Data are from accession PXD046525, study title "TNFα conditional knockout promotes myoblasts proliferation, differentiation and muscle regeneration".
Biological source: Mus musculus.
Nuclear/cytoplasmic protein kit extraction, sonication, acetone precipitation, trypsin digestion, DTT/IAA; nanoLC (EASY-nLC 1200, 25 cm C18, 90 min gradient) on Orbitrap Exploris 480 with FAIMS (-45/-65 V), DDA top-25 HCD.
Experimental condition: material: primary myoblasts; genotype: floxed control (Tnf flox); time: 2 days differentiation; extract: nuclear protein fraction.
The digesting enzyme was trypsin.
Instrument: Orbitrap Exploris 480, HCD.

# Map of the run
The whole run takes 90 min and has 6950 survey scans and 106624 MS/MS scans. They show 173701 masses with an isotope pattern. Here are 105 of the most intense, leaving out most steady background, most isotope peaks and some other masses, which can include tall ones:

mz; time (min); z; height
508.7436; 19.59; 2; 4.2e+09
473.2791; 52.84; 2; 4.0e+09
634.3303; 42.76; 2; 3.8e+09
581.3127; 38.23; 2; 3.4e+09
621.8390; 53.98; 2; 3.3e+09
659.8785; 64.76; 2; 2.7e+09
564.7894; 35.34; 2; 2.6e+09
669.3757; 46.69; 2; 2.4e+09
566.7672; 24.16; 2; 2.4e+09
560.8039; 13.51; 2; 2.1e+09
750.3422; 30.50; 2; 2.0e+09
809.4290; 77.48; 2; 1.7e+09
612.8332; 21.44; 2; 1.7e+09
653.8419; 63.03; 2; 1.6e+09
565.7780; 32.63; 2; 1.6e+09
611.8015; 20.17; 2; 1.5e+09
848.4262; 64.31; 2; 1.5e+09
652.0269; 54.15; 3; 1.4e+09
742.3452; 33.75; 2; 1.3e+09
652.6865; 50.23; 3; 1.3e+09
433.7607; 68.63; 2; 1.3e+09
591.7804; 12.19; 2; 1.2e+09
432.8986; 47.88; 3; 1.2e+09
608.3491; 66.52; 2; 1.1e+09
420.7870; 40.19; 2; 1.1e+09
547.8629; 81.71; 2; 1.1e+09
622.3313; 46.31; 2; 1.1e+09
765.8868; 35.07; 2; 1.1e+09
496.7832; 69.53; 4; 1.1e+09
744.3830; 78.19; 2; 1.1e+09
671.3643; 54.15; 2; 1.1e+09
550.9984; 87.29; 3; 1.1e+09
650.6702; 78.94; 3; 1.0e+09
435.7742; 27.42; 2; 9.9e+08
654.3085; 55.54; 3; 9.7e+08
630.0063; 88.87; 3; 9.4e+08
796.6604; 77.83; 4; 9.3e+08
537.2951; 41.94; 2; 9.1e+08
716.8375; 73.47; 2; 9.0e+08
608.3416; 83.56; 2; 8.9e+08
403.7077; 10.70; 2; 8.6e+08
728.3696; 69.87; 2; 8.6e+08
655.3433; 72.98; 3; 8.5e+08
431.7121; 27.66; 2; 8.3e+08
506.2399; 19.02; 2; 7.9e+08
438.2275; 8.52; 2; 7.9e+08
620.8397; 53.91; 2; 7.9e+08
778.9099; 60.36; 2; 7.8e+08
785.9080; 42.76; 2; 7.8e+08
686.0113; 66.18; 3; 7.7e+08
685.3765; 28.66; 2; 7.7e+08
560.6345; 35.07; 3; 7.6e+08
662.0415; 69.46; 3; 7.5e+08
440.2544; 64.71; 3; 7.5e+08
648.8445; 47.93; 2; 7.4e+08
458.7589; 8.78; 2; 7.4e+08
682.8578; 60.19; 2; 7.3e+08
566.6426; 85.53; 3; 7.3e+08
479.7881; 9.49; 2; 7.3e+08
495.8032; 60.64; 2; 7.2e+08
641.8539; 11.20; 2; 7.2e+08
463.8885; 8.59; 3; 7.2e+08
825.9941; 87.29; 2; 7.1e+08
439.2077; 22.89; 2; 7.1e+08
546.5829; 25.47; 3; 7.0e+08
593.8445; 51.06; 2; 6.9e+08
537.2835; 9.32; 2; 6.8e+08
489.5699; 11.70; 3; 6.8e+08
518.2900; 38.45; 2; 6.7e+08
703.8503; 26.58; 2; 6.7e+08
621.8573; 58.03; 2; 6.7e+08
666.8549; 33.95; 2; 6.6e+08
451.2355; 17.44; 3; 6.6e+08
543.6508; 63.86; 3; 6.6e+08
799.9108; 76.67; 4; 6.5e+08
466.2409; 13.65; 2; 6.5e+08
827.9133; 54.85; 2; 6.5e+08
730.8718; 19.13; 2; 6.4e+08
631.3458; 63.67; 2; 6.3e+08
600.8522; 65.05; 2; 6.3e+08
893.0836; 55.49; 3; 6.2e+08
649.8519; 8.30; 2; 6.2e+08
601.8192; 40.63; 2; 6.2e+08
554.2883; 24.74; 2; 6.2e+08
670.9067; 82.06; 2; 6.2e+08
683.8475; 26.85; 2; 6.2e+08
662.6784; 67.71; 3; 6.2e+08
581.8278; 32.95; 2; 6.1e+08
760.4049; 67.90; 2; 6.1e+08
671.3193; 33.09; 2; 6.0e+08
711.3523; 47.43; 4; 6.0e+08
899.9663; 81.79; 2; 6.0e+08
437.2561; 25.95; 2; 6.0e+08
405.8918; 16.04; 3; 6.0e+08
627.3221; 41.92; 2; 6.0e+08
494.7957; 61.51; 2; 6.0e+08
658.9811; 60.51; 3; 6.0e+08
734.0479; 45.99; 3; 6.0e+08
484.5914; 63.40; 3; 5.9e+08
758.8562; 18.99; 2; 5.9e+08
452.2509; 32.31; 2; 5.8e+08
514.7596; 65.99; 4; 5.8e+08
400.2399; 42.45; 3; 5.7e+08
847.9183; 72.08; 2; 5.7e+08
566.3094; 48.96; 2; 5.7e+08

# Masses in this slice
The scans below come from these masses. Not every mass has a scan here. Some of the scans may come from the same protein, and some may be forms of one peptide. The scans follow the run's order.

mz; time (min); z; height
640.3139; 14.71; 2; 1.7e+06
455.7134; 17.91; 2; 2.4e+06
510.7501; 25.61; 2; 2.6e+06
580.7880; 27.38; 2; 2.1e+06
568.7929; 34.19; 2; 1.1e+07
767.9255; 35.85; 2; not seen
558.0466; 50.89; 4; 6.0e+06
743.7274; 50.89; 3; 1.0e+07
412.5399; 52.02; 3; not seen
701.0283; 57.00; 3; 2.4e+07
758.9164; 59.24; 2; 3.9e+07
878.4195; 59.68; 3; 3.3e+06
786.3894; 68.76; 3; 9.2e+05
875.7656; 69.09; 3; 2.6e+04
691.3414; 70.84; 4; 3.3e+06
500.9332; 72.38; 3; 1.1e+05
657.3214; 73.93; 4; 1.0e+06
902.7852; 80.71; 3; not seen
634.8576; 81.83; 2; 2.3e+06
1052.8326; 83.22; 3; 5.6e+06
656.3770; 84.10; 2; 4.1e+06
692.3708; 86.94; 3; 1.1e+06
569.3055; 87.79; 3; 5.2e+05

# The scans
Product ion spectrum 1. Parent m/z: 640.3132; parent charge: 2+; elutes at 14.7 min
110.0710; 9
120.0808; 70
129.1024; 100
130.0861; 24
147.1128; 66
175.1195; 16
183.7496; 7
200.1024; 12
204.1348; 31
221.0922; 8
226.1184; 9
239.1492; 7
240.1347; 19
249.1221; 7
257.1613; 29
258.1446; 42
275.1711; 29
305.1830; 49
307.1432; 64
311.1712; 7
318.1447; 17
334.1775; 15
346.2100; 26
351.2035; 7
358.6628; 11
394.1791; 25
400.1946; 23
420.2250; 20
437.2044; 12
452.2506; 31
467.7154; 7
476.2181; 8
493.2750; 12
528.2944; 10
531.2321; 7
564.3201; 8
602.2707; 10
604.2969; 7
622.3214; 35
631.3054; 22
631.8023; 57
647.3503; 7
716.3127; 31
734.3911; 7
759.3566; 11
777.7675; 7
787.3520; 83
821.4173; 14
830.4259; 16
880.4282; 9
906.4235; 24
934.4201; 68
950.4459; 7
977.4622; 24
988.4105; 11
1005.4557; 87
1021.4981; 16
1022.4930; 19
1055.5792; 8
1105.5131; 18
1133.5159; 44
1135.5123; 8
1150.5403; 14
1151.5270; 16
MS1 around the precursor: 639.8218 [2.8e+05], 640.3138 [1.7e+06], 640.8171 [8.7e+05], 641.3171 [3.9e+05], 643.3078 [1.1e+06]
Call: RQDMANAFAQK (high, 99%)
Source protein: a variant or close relative of Engulfment and cell motility protein 2 (Elmo2, Q8BHL5)
Marked peaks:
120.0808: immonium F
129.1024: y1-H2O+
130.0861: y1-NH3+
147.1128: y1+
200.1024: int(AQ)
257.1613: y2-H2O+
258.1446: y2-NH3+
275.1711: y2+
346.2100: y3+
358.6628: b6++
394.1791: b7++
400.1946: b3+
467.7154: b8++
493.2750: y4+
531.2321: b4+
564.3201: y5+
602.2707: b5+
631.3054: precursor-H2O++
631.8023: precursor-NH3++
716.3127: b6+
759.3566: a7+
787.3520: b7+
880.4282: y8+
906.4235: a8+
934.4201: b8+
977.4622: a9+
1005.4557: b9+
1105.5131: y10-H2O+
1133.5159: b10+

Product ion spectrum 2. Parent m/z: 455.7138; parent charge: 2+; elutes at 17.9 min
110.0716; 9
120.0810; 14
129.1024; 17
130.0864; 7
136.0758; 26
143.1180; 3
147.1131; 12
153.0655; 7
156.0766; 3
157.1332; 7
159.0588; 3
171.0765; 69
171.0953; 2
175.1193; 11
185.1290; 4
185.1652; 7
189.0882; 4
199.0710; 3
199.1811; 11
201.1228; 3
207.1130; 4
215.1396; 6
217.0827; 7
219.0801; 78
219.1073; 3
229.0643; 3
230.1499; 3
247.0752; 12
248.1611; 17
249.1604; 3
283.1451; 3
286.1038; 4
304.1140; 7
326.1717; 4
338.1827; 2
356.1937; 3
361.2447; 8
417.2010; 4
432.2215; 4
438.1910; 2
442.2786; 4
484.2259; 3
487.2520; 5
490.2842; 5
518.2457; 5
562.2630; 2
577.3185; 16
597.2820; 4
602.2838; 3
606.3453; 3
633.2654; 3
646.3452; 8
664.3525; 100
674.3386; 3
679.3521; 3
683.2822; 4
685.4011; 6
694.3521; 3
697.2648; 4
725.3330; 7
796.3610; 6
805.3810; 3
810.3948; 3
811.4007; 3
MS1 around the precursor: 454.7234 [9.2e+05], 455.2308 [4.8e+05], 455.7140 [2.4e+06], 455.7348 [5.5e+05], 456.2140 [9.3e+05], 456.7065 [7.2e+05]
Call: DMSSELTK (high, 99%)
Source protein: Engulfment and cell motility protein 2 (Elmo2, Q8BHL5)
Marked peaks:
129.1024: y1-H2O+
130.0864: y1-NH3+
147.1131: y1+
189.0882: int(SE-CO)
199.0710: int(SE-H2O)
215.1396: int(LT)
217.0827: int(SE)
219.0801: a2+
229.0643: b2-H2O+
230.1499: y2-H2O+
247.0752: b2+
248.1611: y2+
286.1038: int(SSE-H2O)
304.1140: int(SSE)
361.2447: y3+
417.2010: int(SSEL)
490.2842: y4+
577.3185: y5+
646.3452: y6-H2O+
664.3525: y6+

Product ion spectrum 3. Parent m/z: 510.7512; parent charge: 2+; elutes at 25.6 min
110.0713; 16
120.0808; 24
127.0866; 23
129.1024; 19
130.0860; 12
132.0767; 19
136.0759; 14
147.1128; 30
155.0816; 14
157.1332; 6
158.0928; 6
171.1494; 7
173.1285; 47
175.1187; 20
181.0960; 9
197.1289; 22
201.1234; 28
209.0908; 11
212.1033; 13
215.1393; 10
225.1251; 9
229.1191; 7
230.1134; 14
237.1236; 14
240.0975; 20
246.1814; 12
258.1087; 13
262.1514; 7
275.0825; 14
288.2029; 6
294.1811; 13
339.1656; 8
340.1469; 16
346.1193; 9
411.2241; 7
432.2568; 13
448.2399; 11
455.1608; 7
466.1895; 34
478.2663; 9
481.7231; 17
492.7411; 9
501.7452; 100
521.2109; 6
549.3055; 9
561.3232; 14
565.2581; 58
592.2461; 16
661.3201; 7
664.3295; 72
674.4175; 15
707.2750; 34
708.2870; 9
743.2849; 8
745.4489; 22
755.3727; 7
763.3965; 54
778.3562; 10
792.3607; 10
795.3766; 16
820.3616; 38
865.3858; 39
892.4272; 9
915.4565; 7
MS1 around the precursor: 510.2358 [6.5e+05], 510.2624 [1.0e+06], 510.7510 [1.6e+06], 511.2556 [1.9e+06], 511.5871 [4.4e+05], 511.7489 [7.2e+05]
Call: QEVVVC[Carbamidomethyl]MR (high, 99%)
Source protein: SWI/SNF-related matrix-associated actin-dependent regulator of chromatin subfamily A member 4 (Smarca4, Q3TKT4)
Marked peaks:
158.0928: y1-NH3+
175.1187: y1+
230.1134: a2+
240.0975: b2-H2O+
258.1087: b2+
339.1656: b3-H2O+
340.1469: b3-NH3+
466.1895: y3+
501.7452: precursor-H2O++
565.2581: y4+
664.3295: y5+
763.3965: y6+
892.4272: y7+
Probable second peptide in the scan: SLLDAC[Carbamidomethyl]EGR/2 at m/z 510.74, with b2+ 201.1234, y4+ 521.2109, y5+ 592.2461, y6+ 707.2750, y7+ 820.3616

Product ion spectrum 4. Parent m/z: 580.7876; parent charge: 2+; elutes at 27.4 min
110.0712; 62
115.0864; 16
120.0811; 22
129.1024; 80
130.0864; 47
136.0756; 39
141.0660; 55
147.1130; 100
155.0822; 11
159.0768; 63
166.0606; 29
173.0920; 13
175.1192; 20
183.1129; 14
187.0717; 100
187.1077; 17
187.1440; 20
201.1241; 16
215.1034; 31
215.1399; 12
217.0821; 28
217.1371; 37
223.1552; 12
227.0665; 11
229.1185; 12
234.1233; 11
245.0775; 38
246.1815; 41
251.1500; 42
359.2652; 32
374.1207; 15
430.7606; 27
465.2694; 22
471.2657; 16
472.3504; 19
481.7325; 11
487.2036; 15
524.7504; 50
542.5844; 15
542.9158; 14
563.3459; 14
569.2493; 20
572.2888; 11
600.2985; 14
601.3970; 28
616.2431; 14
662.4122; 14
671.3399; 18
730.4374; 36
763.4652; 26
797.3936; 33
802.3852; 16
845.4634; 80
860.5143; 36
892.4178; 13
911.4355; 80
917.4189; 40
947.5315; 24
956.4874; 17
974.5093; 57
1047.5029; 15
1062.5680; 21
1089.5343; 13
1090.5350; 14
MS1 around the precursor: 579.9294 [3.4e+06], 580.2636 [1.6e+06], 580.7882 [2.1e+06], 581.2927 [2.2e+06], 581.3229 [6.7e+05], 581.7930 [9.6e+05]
Call: ADEDEEIIVK (high, 99%)
Source protein: Vacuolar fusion protein CCZ1 homolog (Ccz1, Q8C1Y8)
Marked peaks:
129.1024: y1-H2O+
130.0864: y1-NH3+
147.1130: y1+
159.0768: a2+
187.0717: b2+
246.1815: y2+
359.2652: y3+
374.1207: int(EDE)
472.3504: y4+
487.2036: int(DEEI)
601.3970: y5+
730.4374: y6+
845.4634: y7+
956.4874: y8-H2O+
974.5093: y8+
1089.5343: y9+
1090.5350: y9+ iso1

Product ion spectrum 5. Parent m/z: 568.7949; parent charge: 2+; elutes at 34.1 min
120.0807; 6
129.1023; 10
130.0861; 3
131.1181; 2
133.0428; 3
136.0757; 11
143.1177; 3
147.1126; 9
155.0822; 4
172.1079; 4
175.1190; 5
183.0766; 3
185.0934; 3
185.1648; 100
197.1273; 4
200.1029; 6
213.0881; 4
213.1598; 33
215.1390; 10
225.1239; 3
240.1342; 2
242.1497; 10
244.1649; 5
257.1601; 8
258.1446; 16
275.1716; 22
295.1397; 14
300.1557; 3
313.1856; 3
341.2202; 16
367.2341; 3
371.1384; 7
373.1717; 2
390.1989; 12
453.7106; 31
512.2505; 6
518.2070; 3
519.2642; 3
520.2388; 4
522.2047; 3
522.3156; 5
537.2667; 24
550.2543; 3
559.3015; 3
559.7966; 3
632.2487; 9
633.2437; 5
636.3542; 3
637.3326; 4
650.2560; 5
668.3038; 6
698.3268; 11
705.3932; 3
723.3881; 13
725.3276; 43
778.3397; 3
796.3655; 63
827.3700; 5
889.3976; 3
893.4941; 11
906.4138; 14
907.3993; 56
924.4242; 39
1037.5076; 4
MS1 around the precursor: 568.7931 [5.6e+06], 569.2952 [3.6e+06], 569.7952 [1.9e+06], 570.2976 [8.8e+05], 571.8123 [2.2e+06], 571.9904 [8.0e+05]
Call: VIQAGMFDQK (high, 99%)
Source protein: SWI/SNF-related matrix-associated actin-dependent regulator of chromatin subfamily A member 4 (Smarca4, Q3TKT4) (or a close relative)
Marked peaks:
120.0807: immonium F
129.1023: y1-H2O+
130.0861: y1-NH3+
147.1126: y1+
172.1079: int(QA-CO)
185.1648: a2+
200.1029: int(QA)
213.1598: b2+
242.1497: int(IQ)
257.1601: y2-H2O+
258.1446: y2-NH3+
275.1716: y2+
313.1856: int(IQA)
341.2202: b3+
373.1717: y3-NH3+
390.1989: y3+
453.7106: y8-H2O++
520.2388: y4-NH3+
522.2047: int(MFDQ)
537.2667: y4+
668.3038: y5+
725.3276: y6+
796.3655: y7+
906.4138: y8-H2O+
907.3993: y8-NH3+
924.4242: y8+
1037.5076: y9+

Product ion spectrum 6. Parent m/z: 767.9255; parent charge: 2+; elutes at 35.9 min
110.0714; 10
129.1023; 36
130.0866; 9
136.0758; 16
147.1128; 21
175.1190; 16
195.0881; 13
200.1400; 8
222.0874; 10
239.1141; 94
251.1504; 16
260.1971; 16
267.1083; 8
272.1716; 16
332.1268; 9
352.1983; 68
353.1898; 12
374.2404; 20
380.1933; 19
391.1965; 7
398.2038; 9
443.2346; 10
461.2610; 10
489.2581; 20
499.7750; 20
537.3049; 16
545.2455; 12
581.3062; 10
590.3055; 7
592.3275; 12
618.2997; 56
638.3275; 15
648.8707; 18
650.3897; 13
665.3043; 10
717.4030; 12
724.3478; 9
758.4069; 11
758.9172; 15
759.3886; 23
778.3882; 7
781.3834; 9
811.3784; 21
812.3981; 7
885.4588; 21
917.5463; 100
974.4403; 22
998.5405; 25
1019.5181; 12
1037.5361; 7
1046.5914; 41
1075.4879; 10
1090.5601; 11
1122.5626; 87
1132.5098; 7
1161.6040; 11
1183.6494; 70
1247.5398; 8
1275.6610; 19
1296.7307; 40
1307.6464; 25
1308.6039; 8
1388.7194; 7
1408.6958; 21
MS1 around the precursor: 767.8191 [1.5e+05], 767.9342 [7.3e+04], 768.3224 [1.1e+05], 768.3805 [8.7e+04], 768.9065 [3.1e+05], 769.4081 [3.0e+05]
Call: THLHEPAVLYNLK (high, 99%)
Source protein: Myosin-1 (Myh1, Q5SX40) (or a close relative)
Marked peaks:
110.0714: immonium H
129.1023: y1-H2O+
130.0866: y1-NH3+
136.0758: immonium Y
147.1128: y1+
239.1141: b2+
251.1504: int(HL)
260.1971: y2+
267.1083: int(HE)
352.1983: b3+
374.2404: y3+
380.1933: int(LHE)
391.1965: int(LYN)
443.2346: b8++
461.2610: a4+
489.2581: b4+
499.7750: b9++
537.3049: y4+
581.3062: b10++
590.3055: a5+
592.3275: y10++
618.2997: b5+
638.3275: b11++
648.8707: y11++
650.3897: y5+
717.4030: y12++
758.9172: precursor-H2O++
885.4588: b8+
917.5463: y8+
998.5405: b9+
1046.5914: y9+
1161.6040: b10+
1183.6494: y10+
1275.6610: b11+
1296.7307: y11+

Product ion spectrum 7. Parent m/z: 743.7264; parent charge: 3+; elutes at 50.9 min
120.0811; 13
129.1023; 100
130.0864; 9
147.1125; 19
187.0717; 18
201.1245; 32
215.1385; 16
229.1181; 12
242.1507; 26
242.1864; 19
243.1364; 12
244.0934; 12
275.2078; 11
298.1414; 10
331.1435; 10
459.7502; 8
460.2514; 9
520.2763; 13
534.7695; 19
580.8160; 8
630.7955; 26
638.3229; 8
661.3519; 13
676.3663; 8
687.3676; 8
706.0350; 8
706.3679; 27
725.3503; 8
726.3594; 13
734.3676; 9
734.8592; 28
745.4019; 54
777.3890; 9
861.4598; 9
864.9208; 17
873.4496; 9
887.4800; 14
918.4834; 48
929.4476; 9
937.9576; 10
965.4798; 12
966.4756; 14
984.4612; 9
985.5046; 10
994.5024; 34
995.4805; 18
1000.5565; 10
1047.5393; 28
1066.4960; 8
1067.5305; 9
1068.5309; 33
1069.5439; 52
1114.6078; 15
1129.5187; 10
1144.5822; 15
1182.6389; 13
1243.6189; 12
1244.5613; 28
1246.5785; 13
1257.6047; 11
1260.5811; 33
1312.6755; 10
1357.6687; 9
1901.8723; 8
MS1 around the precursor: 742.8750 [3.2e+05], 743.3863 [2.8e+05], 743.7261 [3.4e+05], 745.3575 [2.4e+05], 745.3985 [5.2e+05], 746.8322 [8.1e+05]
Call: IKLEQQVDDLEGSLEQEKK (high, 99%)
Source protein: Myosin-1 (Myh1, Q5SX40) (or a close relative)
Marked peaks:
129.1023: y1-H2O+
130.0864: y1-NH3+
147.1125: y1+
242.1864: b2+
275.2078: y2+
459.7502: y8++
460.2514: y8++ iso1
580.8160: y10++
638.3229: y11++
661.3519: y5+
706.0350: y18+++
861.4598: y7+
864.9208: y15-NH3++
918.4834: y8+
929.4476: y16-NH3++
937.9576: y16++
985.5046: y17-H2O++
994.5024: y17++
1047.5393: y9+
1069.5439: b9+
1182.6389: b10+

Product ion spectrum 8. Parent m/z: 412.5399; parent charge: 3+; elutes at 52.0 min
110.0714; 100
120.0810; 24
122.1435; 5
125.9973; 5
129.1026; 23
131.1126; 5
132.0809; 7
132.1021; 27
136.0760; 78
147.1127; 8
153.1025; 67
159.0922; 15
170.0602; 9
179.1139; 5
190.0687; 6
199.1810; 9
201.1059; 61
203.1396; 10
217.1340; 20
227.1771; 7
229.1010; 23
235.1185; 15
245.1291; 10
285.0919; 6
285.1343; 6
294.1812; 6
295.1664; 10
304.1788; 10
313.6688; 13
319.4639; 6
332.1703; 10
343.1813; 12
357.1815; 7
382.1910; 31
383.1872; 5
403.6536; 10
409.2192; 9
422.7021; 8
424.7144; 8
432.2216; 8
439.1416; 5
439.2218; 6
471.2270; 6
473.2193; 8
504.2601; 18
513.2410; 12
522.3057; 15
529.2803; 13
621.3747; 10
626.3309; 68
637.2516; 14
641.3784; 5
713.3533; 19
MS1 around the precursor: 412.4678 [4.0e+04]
Call: unknown

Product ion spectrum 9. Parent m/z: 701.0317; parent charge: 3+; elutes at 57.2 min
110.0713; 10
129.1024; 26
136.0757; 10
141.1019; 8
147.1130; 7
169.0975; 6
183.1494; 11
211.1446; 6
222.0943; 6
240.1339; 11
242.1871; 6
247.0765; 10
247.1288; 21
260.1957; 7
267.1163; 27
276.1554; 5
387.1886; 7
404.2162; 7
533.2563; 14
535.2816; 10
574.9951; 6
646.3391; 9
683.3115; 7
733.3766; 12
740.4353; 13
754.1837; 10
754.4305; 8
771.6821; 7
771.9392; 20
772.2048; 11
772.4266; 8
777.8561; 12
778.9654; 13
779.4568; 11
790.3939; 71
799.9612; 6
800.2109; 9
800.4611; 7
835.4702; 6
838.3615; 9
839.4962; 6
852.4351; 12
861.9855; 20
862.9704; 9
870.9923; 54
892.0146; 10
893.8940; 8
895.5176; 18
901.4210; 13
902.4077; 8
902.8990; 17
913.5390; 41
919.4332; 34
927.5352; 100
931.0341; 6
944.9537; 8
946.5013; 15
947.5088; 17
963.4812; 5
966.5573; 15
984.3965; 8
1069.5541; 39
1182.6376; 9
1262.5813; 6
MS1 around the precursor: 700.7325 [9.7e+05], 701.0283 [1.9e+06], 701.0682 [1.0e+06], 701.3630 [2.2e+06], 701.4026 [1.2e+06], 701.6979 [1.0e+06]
Against scan 7, this peptide measures about 128.08 Da lighter. The peaks in common include scan 7's b2+, b9+, b10+ and y1+. Shifted by that mass: scan 7's y5+ to 533.2563 (y4+ here), y7+ to 733.3766 (y6+ here), y8+ to 790.3939 (y7+ here).
Call: IKLEQQVDDLEGSLEQEK (high, 99%)
Source protein: Myosin-1 (Myh1, Q5SX40) (or a close relative)
Marked peaks:
129.1024: y1-H2O+
147.1130: y1+
242.1871: b2+
276.1554: y2+
387.1886: y3-NH3+
404.2162: y3+
533.2563: y4+
535.2816: b9++
646.3391: y5+
733.3766: y6+
740.4353: b6+
790.3939: y7+
839.4962: b7+
901.4210: y8-H2O+
902.4077: y8-NH3+
919.4332: y8+
1069.5541: b9+
1182.6376: b10+
1262.5813: y11+

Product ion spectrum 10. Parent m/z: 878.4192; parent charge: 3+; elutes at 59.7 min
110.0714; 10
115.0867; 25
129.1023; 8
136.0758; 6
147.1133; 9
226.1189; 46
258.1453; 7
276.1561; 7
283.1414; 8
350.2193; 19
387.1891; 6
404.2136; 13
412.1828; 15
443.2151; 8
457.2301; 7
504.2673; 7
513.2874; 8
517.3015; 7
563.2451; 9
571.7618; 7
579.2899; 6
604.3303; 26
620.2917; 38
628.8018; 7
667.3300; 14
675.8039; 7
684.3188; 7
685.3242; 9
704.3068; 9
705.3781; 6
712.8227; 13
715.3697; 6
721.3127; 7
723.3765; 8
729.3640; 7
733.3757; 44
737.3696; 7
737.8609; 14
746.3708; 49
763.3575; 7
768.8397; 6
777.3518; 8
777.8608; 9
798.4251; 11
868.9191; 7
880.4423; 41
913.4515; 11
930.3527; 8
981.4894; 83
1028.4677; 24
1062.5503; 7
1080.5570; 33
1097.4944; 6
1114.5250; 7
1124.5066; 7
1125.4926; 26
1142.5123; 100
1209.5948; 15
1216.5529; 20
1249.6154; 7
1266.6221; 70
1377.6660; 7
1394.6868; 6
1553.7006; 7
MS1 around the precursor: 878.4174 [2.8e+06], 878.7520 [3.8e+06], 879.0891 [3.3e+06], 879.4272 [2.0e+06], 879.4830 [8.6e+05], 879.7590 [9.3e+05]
Call: VLHYGDLDDNPQGEVTFESLQEK (high, 99%)
Source protein: Engulfment and cell motility protein 2 (Elmo2, Q8BHL5)
Marked peaks:
110.0714: immonium H
129.1023: y1-H2O+
136.0758: immonium Y
147.1133: y1+
226.1189: int(PQ)
258.1453: y2-H2O+
276.1561: y2+
283.1414: int(PQG)
350.2193: b3+
387.1891: y3-NH3+
404.2136: y3+
412.1828: int(PQGE)
457.2301: b8++
513.2874: b4+
517.3015: y4+
563.2451: b10-NH3++
571.7618: b10++
604.3303: y5+
620.2917: b11++
667.3300: b6-H2O+
675.8039: b12-NH3++
684.3188: b12++
685.3242: b6+
704.3068: b13-NH3++
712.8227: b13++
715.3697: y6-H2O+
733.3757: y6+
737.3696: y13-H2O++
737.8609: y13-NH3++
746.3708: y13++
768.8397: b14-NH3++
777.3518: b14++
798.4251: b7+
880.4423: y7+
913.4515: b8+
981.4894: y8+
1028.4677: b9+
1062.5503: y9-H2O+
1080.5570: y9+
1114.5250: a10+
1124.5066: b10-H2O+
1125.4926: b10-NH3+
1142.5123: b10+
1209.5948: y10+
1249.6154: y11-NH3+
1266.6221: y11+
1377.6660: y12-NH3+
1394.6868: y12+
1553.7006: b14+

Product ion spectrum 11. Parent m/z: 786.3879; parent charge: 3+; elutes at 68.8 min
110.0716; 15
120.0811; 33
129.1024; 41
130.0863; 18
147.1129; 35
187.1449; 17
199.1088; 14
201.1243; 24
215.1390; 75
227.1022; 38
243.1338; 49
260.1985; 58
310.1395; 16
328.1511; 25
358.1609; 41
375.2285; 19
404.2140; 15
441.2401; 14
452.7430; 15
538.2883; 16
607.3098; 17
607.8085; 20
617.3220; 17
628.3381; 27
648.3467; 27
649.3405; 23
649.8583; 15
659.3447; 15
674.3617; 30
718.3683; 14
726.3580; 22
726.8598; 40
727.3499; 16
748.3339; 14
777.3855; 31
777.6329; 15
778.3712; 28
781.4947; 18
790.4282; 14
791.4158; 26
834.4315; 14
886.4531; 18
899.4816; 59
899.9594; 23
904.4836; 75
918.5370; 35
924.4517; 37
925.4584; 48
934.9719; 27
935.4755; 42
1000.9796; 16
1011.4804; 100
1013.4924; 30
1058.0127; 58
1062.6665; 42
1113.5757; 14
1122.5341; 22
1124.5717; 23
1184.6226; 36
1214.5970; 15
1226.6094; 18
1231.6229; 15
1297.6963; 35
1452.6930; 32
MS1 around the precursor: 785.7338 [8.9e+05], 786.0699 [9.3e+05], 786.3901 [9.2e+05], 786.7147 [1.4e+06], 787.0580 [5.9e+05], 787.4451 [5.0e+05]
Call: IEDMAMMTHLHEPAVLYN[Deamidated]LK (high, 99%)
Source protein: Myosin-1 (Myh1, Q5SX40) (or a close relative)
Marked peaks:
110.0716: immonium H
129.1024: y1-H2O+
130.0863: y1-NH3+
147.1129: y1+
215.1390: a2+
243.1338: b2+
260.1985: y2+
358.1609: b3+
375.2285: y3+
538.2883: y4+
659.3447: int(PAVLYN[Deamidated])
918.5370: y8+
934.9719: y16++
935.4755: y16++ iso1
1058.0127: y18++
1122.5341: y19++
1184.6226: y10+
1297.6963: y11+

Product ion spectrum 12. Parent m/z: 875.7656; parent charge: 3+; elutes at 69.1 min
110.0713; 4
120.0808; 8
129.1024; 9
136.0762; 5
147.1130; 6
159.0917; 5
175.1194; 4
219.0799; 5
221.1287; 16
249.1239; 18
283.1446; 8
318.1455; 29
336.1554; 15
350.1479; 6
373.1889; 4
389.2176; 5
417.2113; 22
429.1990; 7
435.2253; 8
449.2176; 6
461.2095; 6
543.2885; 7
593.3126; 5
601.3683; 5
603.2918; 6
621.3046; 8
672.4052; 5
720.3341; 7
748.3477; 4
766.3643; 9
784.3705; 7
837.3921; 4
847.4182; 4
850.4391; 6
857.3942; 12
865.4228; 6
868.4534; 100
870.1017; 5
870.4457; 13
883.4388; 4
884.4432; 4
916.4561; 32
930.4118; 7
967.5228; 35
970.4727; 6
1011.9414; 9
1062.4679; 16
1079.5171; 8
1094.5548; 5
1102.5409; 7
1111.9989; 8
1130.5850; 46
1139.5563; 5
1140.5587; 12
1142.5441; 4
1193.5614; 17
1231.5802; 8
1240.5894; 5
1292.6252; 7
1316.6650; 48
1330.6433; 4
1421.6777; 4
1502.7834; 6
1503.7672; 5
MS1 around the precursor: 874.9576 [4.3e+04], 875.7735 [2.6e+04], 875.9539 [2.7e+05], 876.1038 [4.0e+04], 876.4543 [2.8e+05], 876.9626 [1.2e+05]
Call: FYQNNKDFIDSLGLLHEQNMAK (low, 60%)
Source protein: Eukaryotic translation initiation factor 3 subunit M (Eif3m, Q99JX4), if the peptide is right
Marked peaks:
110.0713: immonium H
120.0808: immonium F
129.1024: y1-H2O+
136.0762: immonium Y
147.1130: y1+
283.1446: a2+
429.1990: y7++
720.3341: y6+
857.3942: y7+
970.4727: y8+
1231.5802: b21-NH3++

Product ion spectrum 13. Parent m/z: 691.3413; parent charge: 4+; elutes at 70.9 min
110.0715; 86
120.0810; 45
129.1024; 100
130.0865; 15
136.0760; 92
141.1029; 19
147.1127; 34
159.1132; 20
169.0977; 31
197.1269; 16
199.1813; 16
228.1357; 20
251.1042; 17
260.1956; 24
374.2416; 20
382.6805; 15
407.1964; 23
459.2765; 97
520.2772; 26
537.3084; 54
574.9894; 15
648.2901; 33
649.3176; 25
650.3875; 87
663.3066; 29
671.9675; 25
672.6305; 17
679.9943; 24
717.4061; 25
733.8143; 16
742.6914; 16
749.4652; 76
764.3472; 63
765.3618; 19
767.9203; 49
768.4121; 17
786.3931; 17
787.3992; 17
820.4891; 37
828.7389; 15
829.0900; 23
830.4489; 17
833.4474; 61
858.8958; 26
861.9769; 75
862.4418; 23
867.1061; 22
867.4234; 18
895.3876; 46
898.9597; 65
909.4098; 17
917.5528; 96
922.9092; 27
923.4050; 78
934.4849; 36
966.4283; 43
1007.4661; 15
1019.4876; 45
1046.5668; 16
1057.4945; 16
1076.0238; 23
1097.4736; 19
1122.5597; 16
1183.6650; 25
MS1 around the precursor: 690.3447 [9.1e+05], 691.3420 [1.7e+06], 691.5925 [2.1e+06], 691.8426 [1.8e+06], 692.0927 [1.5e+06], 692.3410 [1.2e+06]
Relative to scan 6, the neutral mass is about 1227.50 Da heavier. The peaks in common include that scan's y1+, y2+, y3+, y4+, y5+, y8+, y10+ and y12++.
Call: YDKIEDMAMMTHLHEPAVLYNLK (high, 99%)
Source protein: Myosin-1 (Myh1, Q5SX40) (or a close relative)
Marked peaks:
110.0715: immonium H
129.1024: y1-H2O+
130.0865: y1-NH3+
136.0760: immonium Y
141.1029: int(PA-CO)
147.1127: y1+
169.0977: int(PA)
228.1357: int(NL)
251.1042: a2+
260.1956: y2+
374.2416: y3+
382.6805: b6++
407.1964: b3+
459.2765: y8++
520.2772: b4+
537.3084: y4+
648.2901: b16+++
649.3176: b5+
650.3875: y5+
671.9675: b17+++
717.4061: y12++
733.8143: b12++
742.6914: b19+++
749.4652: y6+
764.3472: b6+
767.9203: y13++
820.4891: y7+
828.7389: y21+++
833.4474: y14++
858.8958: b14++
867.1061: y22+++
895.3876: b7+
898.9597: y15++
917.5528: y8+
923.4050: b15++
934.4849: y16++
966.4283: b8+
1007.4661: b17++
1057.4945: y18++
1097.4736: b9+
1183.6650: y10+

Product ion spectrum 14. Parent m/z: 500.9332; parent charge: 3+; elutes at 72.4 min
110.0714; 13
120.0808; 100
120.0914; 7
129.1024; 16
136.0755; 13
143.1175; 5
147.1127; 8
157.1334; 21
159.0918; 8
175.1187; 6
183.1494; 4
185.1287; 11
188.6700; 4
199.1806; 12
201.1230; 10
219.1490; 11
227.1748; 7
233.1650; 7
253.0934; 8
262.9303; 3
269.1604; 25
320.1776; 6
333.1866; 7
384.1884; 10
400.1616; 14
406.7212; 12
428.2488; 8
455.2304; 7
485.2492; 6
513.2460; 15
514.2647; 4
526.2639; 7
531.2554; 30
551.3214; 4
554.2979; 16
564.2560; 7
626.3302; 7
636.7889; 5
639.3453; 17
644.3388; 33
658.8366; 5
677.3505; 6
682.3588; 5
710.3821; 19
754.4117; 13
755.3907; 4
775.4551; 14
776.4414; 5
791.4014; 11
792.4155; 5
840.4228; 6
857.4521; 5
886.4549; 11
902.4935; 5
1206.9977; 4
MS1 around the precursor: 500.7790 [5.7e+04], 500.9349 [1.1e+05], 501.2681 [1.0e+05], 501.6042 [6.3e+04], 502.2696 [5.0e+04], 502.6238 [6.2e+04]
Call: ALKDPNAFLFDHL (high, 99%)
Source protein: Eukaryotic translation initiation factor 3 subunit M (Eif3m, Q99JX4)
Marked peaks:
110.0714: immonium H
120.0808: immonium F
157.1334: a2+
185.1287: b2+
253.0934: int(DH)
269.1604: y2+
320.1776: b6++
384.1884: y3+
400.1616: int(FDH)
428.2488: b4+
513.2460: y4-H2O+
531.2554: y4+
626.3302: y5-H2O+
639.3453: b6+
644.3388: y5+
658.8366: y11++
710.3821: b7+
791.4014: y6+
840.4228: b8-NH3+
857.4521: b8+

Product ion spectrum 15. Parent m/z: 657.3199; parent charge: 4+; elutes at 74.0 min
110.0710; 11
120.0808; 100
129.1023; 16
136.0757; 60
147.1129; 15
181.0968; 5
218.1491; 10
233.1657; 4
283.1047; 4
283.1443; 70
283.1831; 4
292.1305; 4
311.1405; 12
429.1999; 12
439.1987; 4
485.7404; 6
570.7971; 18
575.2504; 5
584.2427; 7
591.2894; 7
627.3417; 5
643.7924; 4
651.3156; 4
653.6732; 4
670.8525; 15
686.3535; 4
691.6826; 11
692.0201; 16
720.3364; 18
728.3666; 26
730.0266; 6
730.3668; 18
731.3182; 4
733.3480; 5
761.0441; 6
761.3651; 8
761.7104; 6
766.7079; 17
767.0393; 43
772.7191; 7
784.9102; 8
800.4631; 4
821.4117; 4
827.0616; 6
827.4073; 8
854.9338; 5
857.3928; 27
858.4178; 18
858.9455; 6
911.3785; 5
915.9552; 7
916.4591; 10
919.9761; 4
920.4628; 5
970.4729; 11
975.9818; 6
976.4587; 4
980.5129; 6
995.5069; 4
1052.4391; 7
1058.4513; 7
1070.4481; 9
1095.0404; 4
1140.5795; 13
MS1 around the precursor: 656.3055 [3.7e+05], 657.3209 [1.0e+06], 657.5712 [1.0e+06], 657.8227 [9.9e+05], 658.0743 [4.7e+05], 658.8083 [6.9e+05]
Call: FYQNN[Deamidated]KDFIDSLGLLHEQNMAK (low, 50%) or FYQN[Deamidated]NKDFIDSLGLLHEQNMAK (low, 50%)
Source protein: Eukaryotic translation initiation factor 3 subunit M (Eif3m, Q99JX4)
Marked peaks (first sequence):
110.0710: immonium H
120.0808: immonium F
129.1023: y1-H2O+
136.0757: immonium Y
147.1129: y1+
218.1491: y2+
283.1443: a2+
292.1305: int(YQ)
311.1405: b2+
429.1999: y7++
439.1987: b3+
485.7404: y8++
570.7971: y10++
591.2894: y5+
627.3417: y11++
643.7924: b10++
653.6732: y17+++
670.8525: y12++
692.0201: y18+++
720.3364: y6+
728.3666: y13++
730.0266: y19+++
772.7191: y20+++
784.9102: y14++
827.0616: y21+++
857.3928: y7+
911.3785: b7+
915.9552: y16++
916.4591: y16++ iso1
970.4729: y8+
1058.4513: b8+
1140.5795: y10+

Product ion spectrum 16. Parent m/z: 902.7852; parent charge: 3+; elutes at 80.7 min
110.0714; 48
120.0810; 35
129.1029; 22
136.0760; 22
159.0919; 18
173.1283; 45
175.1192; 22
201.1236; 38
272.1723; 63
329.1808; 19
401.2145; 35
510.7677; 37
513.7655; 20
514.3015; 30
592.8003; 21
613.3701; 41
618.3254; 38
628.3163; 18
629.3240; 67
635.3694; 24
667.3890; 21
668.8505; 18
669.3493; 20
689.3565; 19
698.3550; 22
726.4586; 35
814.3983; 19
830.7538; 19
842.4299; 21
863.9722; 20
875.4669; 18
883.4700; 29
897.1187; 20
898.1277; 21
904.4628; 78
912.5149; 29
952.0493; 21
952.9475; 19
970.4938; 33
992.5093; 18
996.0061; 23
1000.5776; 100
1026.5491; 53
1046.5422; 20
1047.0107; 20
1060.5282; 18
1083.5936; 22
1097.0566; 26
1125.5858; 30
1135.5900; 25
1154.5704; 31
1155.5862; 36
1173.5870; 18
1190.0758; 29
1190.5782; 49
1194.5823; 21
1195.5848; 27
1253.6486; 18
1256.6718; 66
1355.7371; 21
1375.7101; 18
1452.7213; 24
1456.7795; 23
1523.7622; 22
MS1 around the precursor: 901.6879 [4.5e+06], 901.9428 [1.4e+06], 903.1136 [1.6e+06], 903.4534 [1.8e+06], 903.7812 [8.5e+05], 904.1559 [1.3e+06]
Call: none found

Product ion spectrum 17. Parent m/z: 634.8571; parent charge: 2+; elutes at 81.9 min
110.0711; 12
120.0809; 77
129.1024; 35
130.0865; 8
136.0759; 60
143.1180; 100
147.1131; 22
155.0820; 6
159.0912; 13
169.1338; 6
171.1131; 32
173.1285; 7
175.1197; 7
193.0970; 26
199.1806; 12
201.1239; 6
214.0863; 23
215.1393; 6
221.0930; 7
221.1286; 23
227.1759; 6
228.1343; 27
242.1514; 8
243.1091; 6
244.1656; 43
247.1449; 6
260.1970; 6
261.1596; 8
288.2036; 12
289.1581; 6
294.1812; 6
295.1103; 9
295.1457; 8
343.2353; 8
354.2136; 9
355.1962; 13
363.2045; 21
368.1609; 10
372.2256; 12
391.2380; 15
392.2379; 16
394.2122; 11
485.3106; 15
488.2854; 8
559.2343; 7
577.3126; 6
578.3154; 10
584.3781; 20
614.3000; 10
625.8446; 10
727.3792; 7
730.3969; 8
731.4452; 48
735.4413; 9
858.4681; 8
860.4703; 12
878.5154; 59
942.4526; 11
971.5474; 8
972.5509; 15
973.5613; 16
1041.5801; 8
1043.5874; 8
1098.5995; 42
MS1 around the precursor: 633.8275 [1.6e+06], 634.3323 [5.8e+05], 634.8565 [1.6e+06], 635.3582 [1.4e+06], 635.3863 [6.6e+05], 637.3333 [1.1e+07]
Call: GIGYFFVLQPK (high, 99%)
Source protein: A disintegrin and metalloproteinase with thrombospondin motifs 1 (Adamts1, P97857)
Marked peaks:
120.0809: immonium F
129.1024: y1-H2O+
130.0865: y1-NH3+
136.0759: immonium Y
143.1180: a2+
147.1131: y1+
171.1131: b2+
193.0970: int(GY-CO)
221.0930: int(GY)
228.1343: b3+
242.1514: int(LQ)
244.1656: y2+
247.1449: int(FV)
295.1457: int(FF)
354.2136: y3-H2O+
355.1962: y3-NH3+
368.1609: int(GYF)
372.2256: y3+
394.2122: int(FFV)
485.3106: y4+
488.2854: int(FVLQ)
584.3781: y5+
731.4452: y6+
878.5154: y7+
1041.5801: y8+
1098.5995: y9+

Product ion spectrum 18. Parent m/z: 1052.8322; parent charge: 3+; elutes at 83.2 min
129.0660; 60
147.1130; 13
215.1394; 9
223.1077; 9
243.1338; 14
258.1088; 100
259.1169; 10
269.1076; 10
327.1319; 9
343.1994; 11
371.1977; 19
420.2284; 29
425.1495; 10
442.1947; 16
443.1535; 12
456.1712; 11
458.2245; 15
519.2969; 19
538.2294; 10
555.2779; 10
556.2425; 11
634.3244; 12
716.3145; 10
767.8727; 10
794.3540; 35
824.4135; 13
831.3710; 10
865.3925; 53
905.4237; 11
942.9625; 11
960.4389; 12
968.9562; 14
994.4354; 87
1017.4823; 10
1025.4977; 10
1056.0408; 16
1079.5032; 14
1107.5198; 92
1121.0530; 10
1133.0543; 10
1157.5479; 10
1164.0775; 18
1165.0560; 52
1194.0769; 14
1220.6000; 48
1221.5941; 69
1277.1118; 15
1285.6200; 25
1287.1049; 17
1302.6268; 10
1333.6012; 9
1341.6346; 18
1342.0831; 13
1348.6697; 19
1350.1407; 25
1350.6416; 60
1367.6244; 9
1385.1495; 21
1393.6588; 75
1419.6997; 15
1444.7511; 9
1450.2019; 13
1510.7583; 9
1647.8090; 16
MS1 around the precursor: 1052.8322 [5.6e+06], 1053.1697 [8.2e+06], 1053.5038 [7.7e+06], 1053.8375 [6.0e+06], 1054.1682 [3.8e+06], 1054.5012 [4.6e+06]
Call: GAELSEENSEGGLHVDLAQIIEAC[Carbamidomethyl]DVC[Carbamidomethyl]LK (high, 99%)
Source protein: Eukaryotic translation initiation factor 3 subunit M (Eif3m, Q99JX4)
Marked peaks:
129.0660: b2+
147.1130: y1+
215.1394: int(EL-CO)
243.1338: int(EL)
258.1088: b3+
343.1994: a4+
371.1977: b4+
420.2284: y3+
458.2245: b5+
519.2969: y4+
634.3244: y5+
716.3145: b7+
794.3540: y6+
824.4135: y14++
865.3925: y7+
960.4389: b19-NH3++
968.9562: b19++
994.4354: y8+
1025.4977: b20++
1056.0408: y19++
1107.5198: y9+
1164.0775: y21++
1220.6000: y10+
1221.5941: y10+ iso1
1277.1118: y23-NH3++
1285.6200: y23++
1341.6346: y24-NH3++
1348.6697: y11+
1350.1407: y24++
1350.6416: y24++ iso1
1385.1495: y25-NH3++
1393.6588: y25++
1419.6997: y12+
1450.2019: y26++
1647.8090: y14+

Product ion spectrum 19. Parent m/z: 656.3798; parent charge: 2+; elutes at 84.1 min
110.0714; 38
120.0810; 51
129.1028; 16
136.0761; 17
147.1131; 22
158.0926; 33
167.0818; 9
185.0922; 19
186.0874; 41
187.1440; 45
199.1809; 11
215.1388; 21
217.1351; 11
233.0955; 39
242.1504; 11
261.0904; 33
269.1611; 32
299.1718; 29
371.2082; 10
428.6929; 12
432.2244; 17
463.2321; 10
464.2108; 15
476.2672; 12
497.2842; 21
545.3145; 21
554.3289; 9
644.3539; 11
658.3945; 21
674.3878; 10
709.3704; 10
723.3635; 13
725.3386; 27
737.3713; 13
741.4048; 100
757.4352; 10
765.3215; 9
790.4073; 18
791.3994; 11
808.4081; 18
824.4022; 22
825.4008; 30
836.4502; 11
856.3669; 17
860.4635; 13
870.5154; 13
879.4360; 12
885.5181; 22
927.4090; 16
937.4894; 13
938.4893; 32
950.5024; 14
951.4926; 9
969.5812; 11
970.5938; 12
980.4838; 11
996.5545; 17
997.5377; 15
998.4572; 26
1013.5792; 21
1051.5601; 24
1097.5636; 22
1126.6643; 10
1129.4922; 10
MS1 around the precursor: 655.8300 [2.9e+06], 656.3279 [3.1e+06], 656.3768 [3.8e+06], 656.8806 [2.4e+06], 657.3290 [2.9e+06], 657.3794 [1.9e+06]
Call: IGQQNEVRVLR (low, 60%)
Source protein: SWI/SNF-related matrix-associated actin-dependent regulator of chromatin subfamily A member 4 (Smarca4, Q3TKT4) (or a close relative), if the peptide is right
Marked peaks:
158.0926: y1-NH3+
299.1718: b3+
885.5181: y7+
996.5545: y8-NH3+
1013.5792: y8+

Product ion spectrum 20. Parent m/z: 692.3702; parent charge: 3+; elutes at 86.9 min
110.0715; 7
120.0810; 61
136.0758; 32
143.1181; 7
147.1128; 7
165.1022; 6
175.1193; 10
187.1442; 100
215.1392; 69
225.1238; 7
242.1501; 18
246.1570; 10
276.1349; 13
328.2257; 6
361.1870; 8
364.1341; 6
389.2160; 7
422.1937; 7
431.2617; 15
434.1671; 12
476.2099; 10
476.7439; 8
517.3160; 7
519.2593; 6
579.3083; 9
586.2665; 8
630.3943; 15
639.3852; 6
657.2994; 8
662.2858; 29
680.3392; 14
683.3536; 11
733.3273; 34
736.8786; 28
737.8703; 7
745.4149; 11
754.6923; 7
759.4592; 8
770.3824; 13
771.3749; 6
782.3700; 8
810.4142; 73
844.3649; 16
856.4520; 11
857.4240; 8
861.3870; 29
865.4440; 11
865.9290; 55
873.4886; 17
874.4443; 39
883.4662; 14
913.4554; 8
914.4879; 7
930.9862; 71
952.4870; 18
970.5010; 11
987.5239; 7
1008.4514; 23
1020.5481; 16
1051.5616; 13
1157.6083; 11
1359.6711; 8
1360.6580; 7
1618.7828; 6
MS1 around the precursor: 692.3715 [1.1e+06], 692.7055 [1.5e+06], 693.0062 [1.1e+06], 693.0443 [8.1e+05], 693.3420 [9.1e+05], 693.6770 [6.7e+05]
Call: TLLQFLSDHFQDIQTLR (high, 99%)
Source protein: Distal membrane-arm assembly complex protein 2 (Dmac2, Q9D7K5)
Marked peaks:
110.0715: immonium H
120.0810: immonium F
175.1193: y1+
187.1442: a2+
215.1392: b2+
242.1501: int(LQ)
276.1349: int(QF)
328.2257: b3+
389.2160: int(LQF)
517.3160: y4+
579.3083: y9++
630.3943: y5+
680.3392: y11++
736.8786: y12++
745.4149: y6+
810.4142: y13++
856.4520: y7-NH3+
865.4440: y14-H2O++
865.9290: y14-NH3++
873.4886: y7+
874.4443: y14++
930.9862: y15++
987.5239: y16++
1020.5481: y8+
1157.6083: y9+
1359.6711: y11+
Probable second peptide in the scan: FSDHVALLSVFQAWDDAR/3 at m/z 693.01, with y2+ 246.1570, y4+ 476.2099, b5+ 586.2665, b6+ 657.2994, y5+ 662.2858, y6+ 733.3273, b7+ 770.3824, y7+ 861.3870, b8+ 883.4662, b9+ 970.5010, y8+ 1008.4514

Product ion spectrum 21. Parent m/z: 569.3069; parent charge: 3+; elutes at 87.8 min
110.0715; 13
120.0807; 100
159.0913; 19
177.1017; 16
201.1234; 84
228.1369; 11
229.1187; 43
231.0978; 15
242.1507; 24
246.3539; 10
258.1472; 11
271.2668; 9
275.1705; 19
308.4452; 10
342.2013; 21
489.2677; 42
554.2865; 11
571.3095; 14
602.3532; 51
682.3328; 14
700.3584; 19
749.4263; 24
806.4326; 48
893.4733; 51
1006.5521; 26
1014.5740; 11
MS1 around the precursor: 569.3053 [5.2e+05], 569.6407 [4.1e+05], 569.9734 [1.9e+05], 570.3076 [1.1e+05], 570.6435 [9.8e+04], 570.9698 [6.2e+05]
Call: DLLQTELSGFLDVQK (high, 99%)
Source protein: Protein S100 (S100a1, Q91V77)
Marked peaks:
120.0807: immonium F
201.1234: a2+
228.1369: int(VQ)
229.1187: b2+
231.0978: int(TE)
242.1507: int(LQ)
258.1472: y2-NH3+
275.1705: y2+
342.2013: b3+
489.2677: y4+
554.2865: b5-NH3+
571.3095: b5+
602.3532: y5+
682.3328: b6-H2O+
700.3584: b6+
749.4263: y6+
806.4326: y7+
893.4733: y8+
1006.5521: y9+

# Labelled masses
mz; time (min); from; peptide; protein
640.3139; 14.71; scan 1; RQDMANAFAQK; a variant or close relative of Elmo2
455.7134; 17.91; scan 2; DMSSELTK; Elmo2
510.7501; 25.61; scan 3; QEVVVC[Carbamidomethyl]MR; Smarca4
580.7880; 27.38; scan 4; ADEDEEIIVK; Ccz1
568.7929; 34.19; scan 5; VIQAGMFDQK; Smarca4 (or a close relative)
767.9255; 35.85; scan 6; THLHEPAVLYNLK; Myh1 (or a close relative)
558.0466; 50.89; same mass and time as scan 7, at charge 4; IKLEQQVDDLEGSLEQEKK; Myh1 (or a close relative)
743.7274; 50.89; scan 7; IKLEQQVDDLEGSLEQEKK; Myh1 (or a close relative)
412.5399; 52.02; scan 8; no label; -
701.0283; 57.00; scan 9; IKLEQQVDDLEGSLEQEK; Myh1 (or a close relative)
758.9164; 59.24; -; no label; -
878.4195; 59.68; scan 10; VLHYGDLDDNPQGEVTFESLQEK; Elmo2
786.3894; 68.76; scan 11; IEDMAMMTHLHEPAVLYN[Deamidated]LK; Myh1 (or a close relative)
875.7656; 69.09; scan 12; FYQNNKDFIDSLGLLHEQNMAK (uncertain); Eif3m, if the peptide is right
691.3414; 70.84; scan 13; YDKIEDMAMMTHLHEPAVLYNLK; Myh1 (or a close relative)
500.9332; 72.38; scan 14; ALKDPNAFLFDHL; Eif3m
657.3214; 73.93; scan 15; FYQNN[Deamidated]KDFIDSLGLLHEQNMAK (site uncertain); Eif3m
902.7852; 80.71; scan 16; no label; -
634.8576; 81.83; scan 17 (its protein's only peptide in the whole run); GIGYFFVLQPK; Adamts1 (rests on one peptide)
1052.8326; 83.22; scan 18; GAELSEENSEGGLHVDLAQIIEAC[Carbamidomethyl]DVC[Carbamidomethyl]LK; Eif3m
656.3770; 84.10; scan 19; IGQQNEVRVLR (uncertain); Smarca4 (or a close relative), if the peptide is right
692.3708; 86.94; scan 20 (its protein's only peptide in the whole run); TLLQFLSDHFQDIQTLR; Dmac2 (rests on one peptide)
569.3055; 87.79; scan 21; DLLQTELSGFLDVQK; S100a1

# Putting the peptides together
- Scans 1, 2 and 10: 3 peptides of Engulfment and cell motility protein 2 (Elmo2, Q8BHL5) or of its close relatives.
- Scans 3 and 5: 2 peptides of SWI/SNF-related matrix-associated actin-dependent regulator of chromatin subfamily A member 4 (Smarca4, Q3TKT4). These scans cover residues 418-425 and 1228-1237 of its 1613 residues. 1 of the peptides could also come from a close relative. Scan 19 may belong here too.
- Scans 6, 7, 9, 11 and 13: 5 peptides of Myosin-1 (Myh1, Q5SX40). These scans cover residues 85-107 and 1032-1050 of its 1942 residues. Each could also come from a close relative.
- Scans 14, 15 and 18: 3 peptides of Eukaryotic translation initiation factor 3 subunit M (Eif3m, Q99JX4). These scans cover residues 26-54, 211-223 and 255-276 of its 374 residues. Scan 12 may belong here too.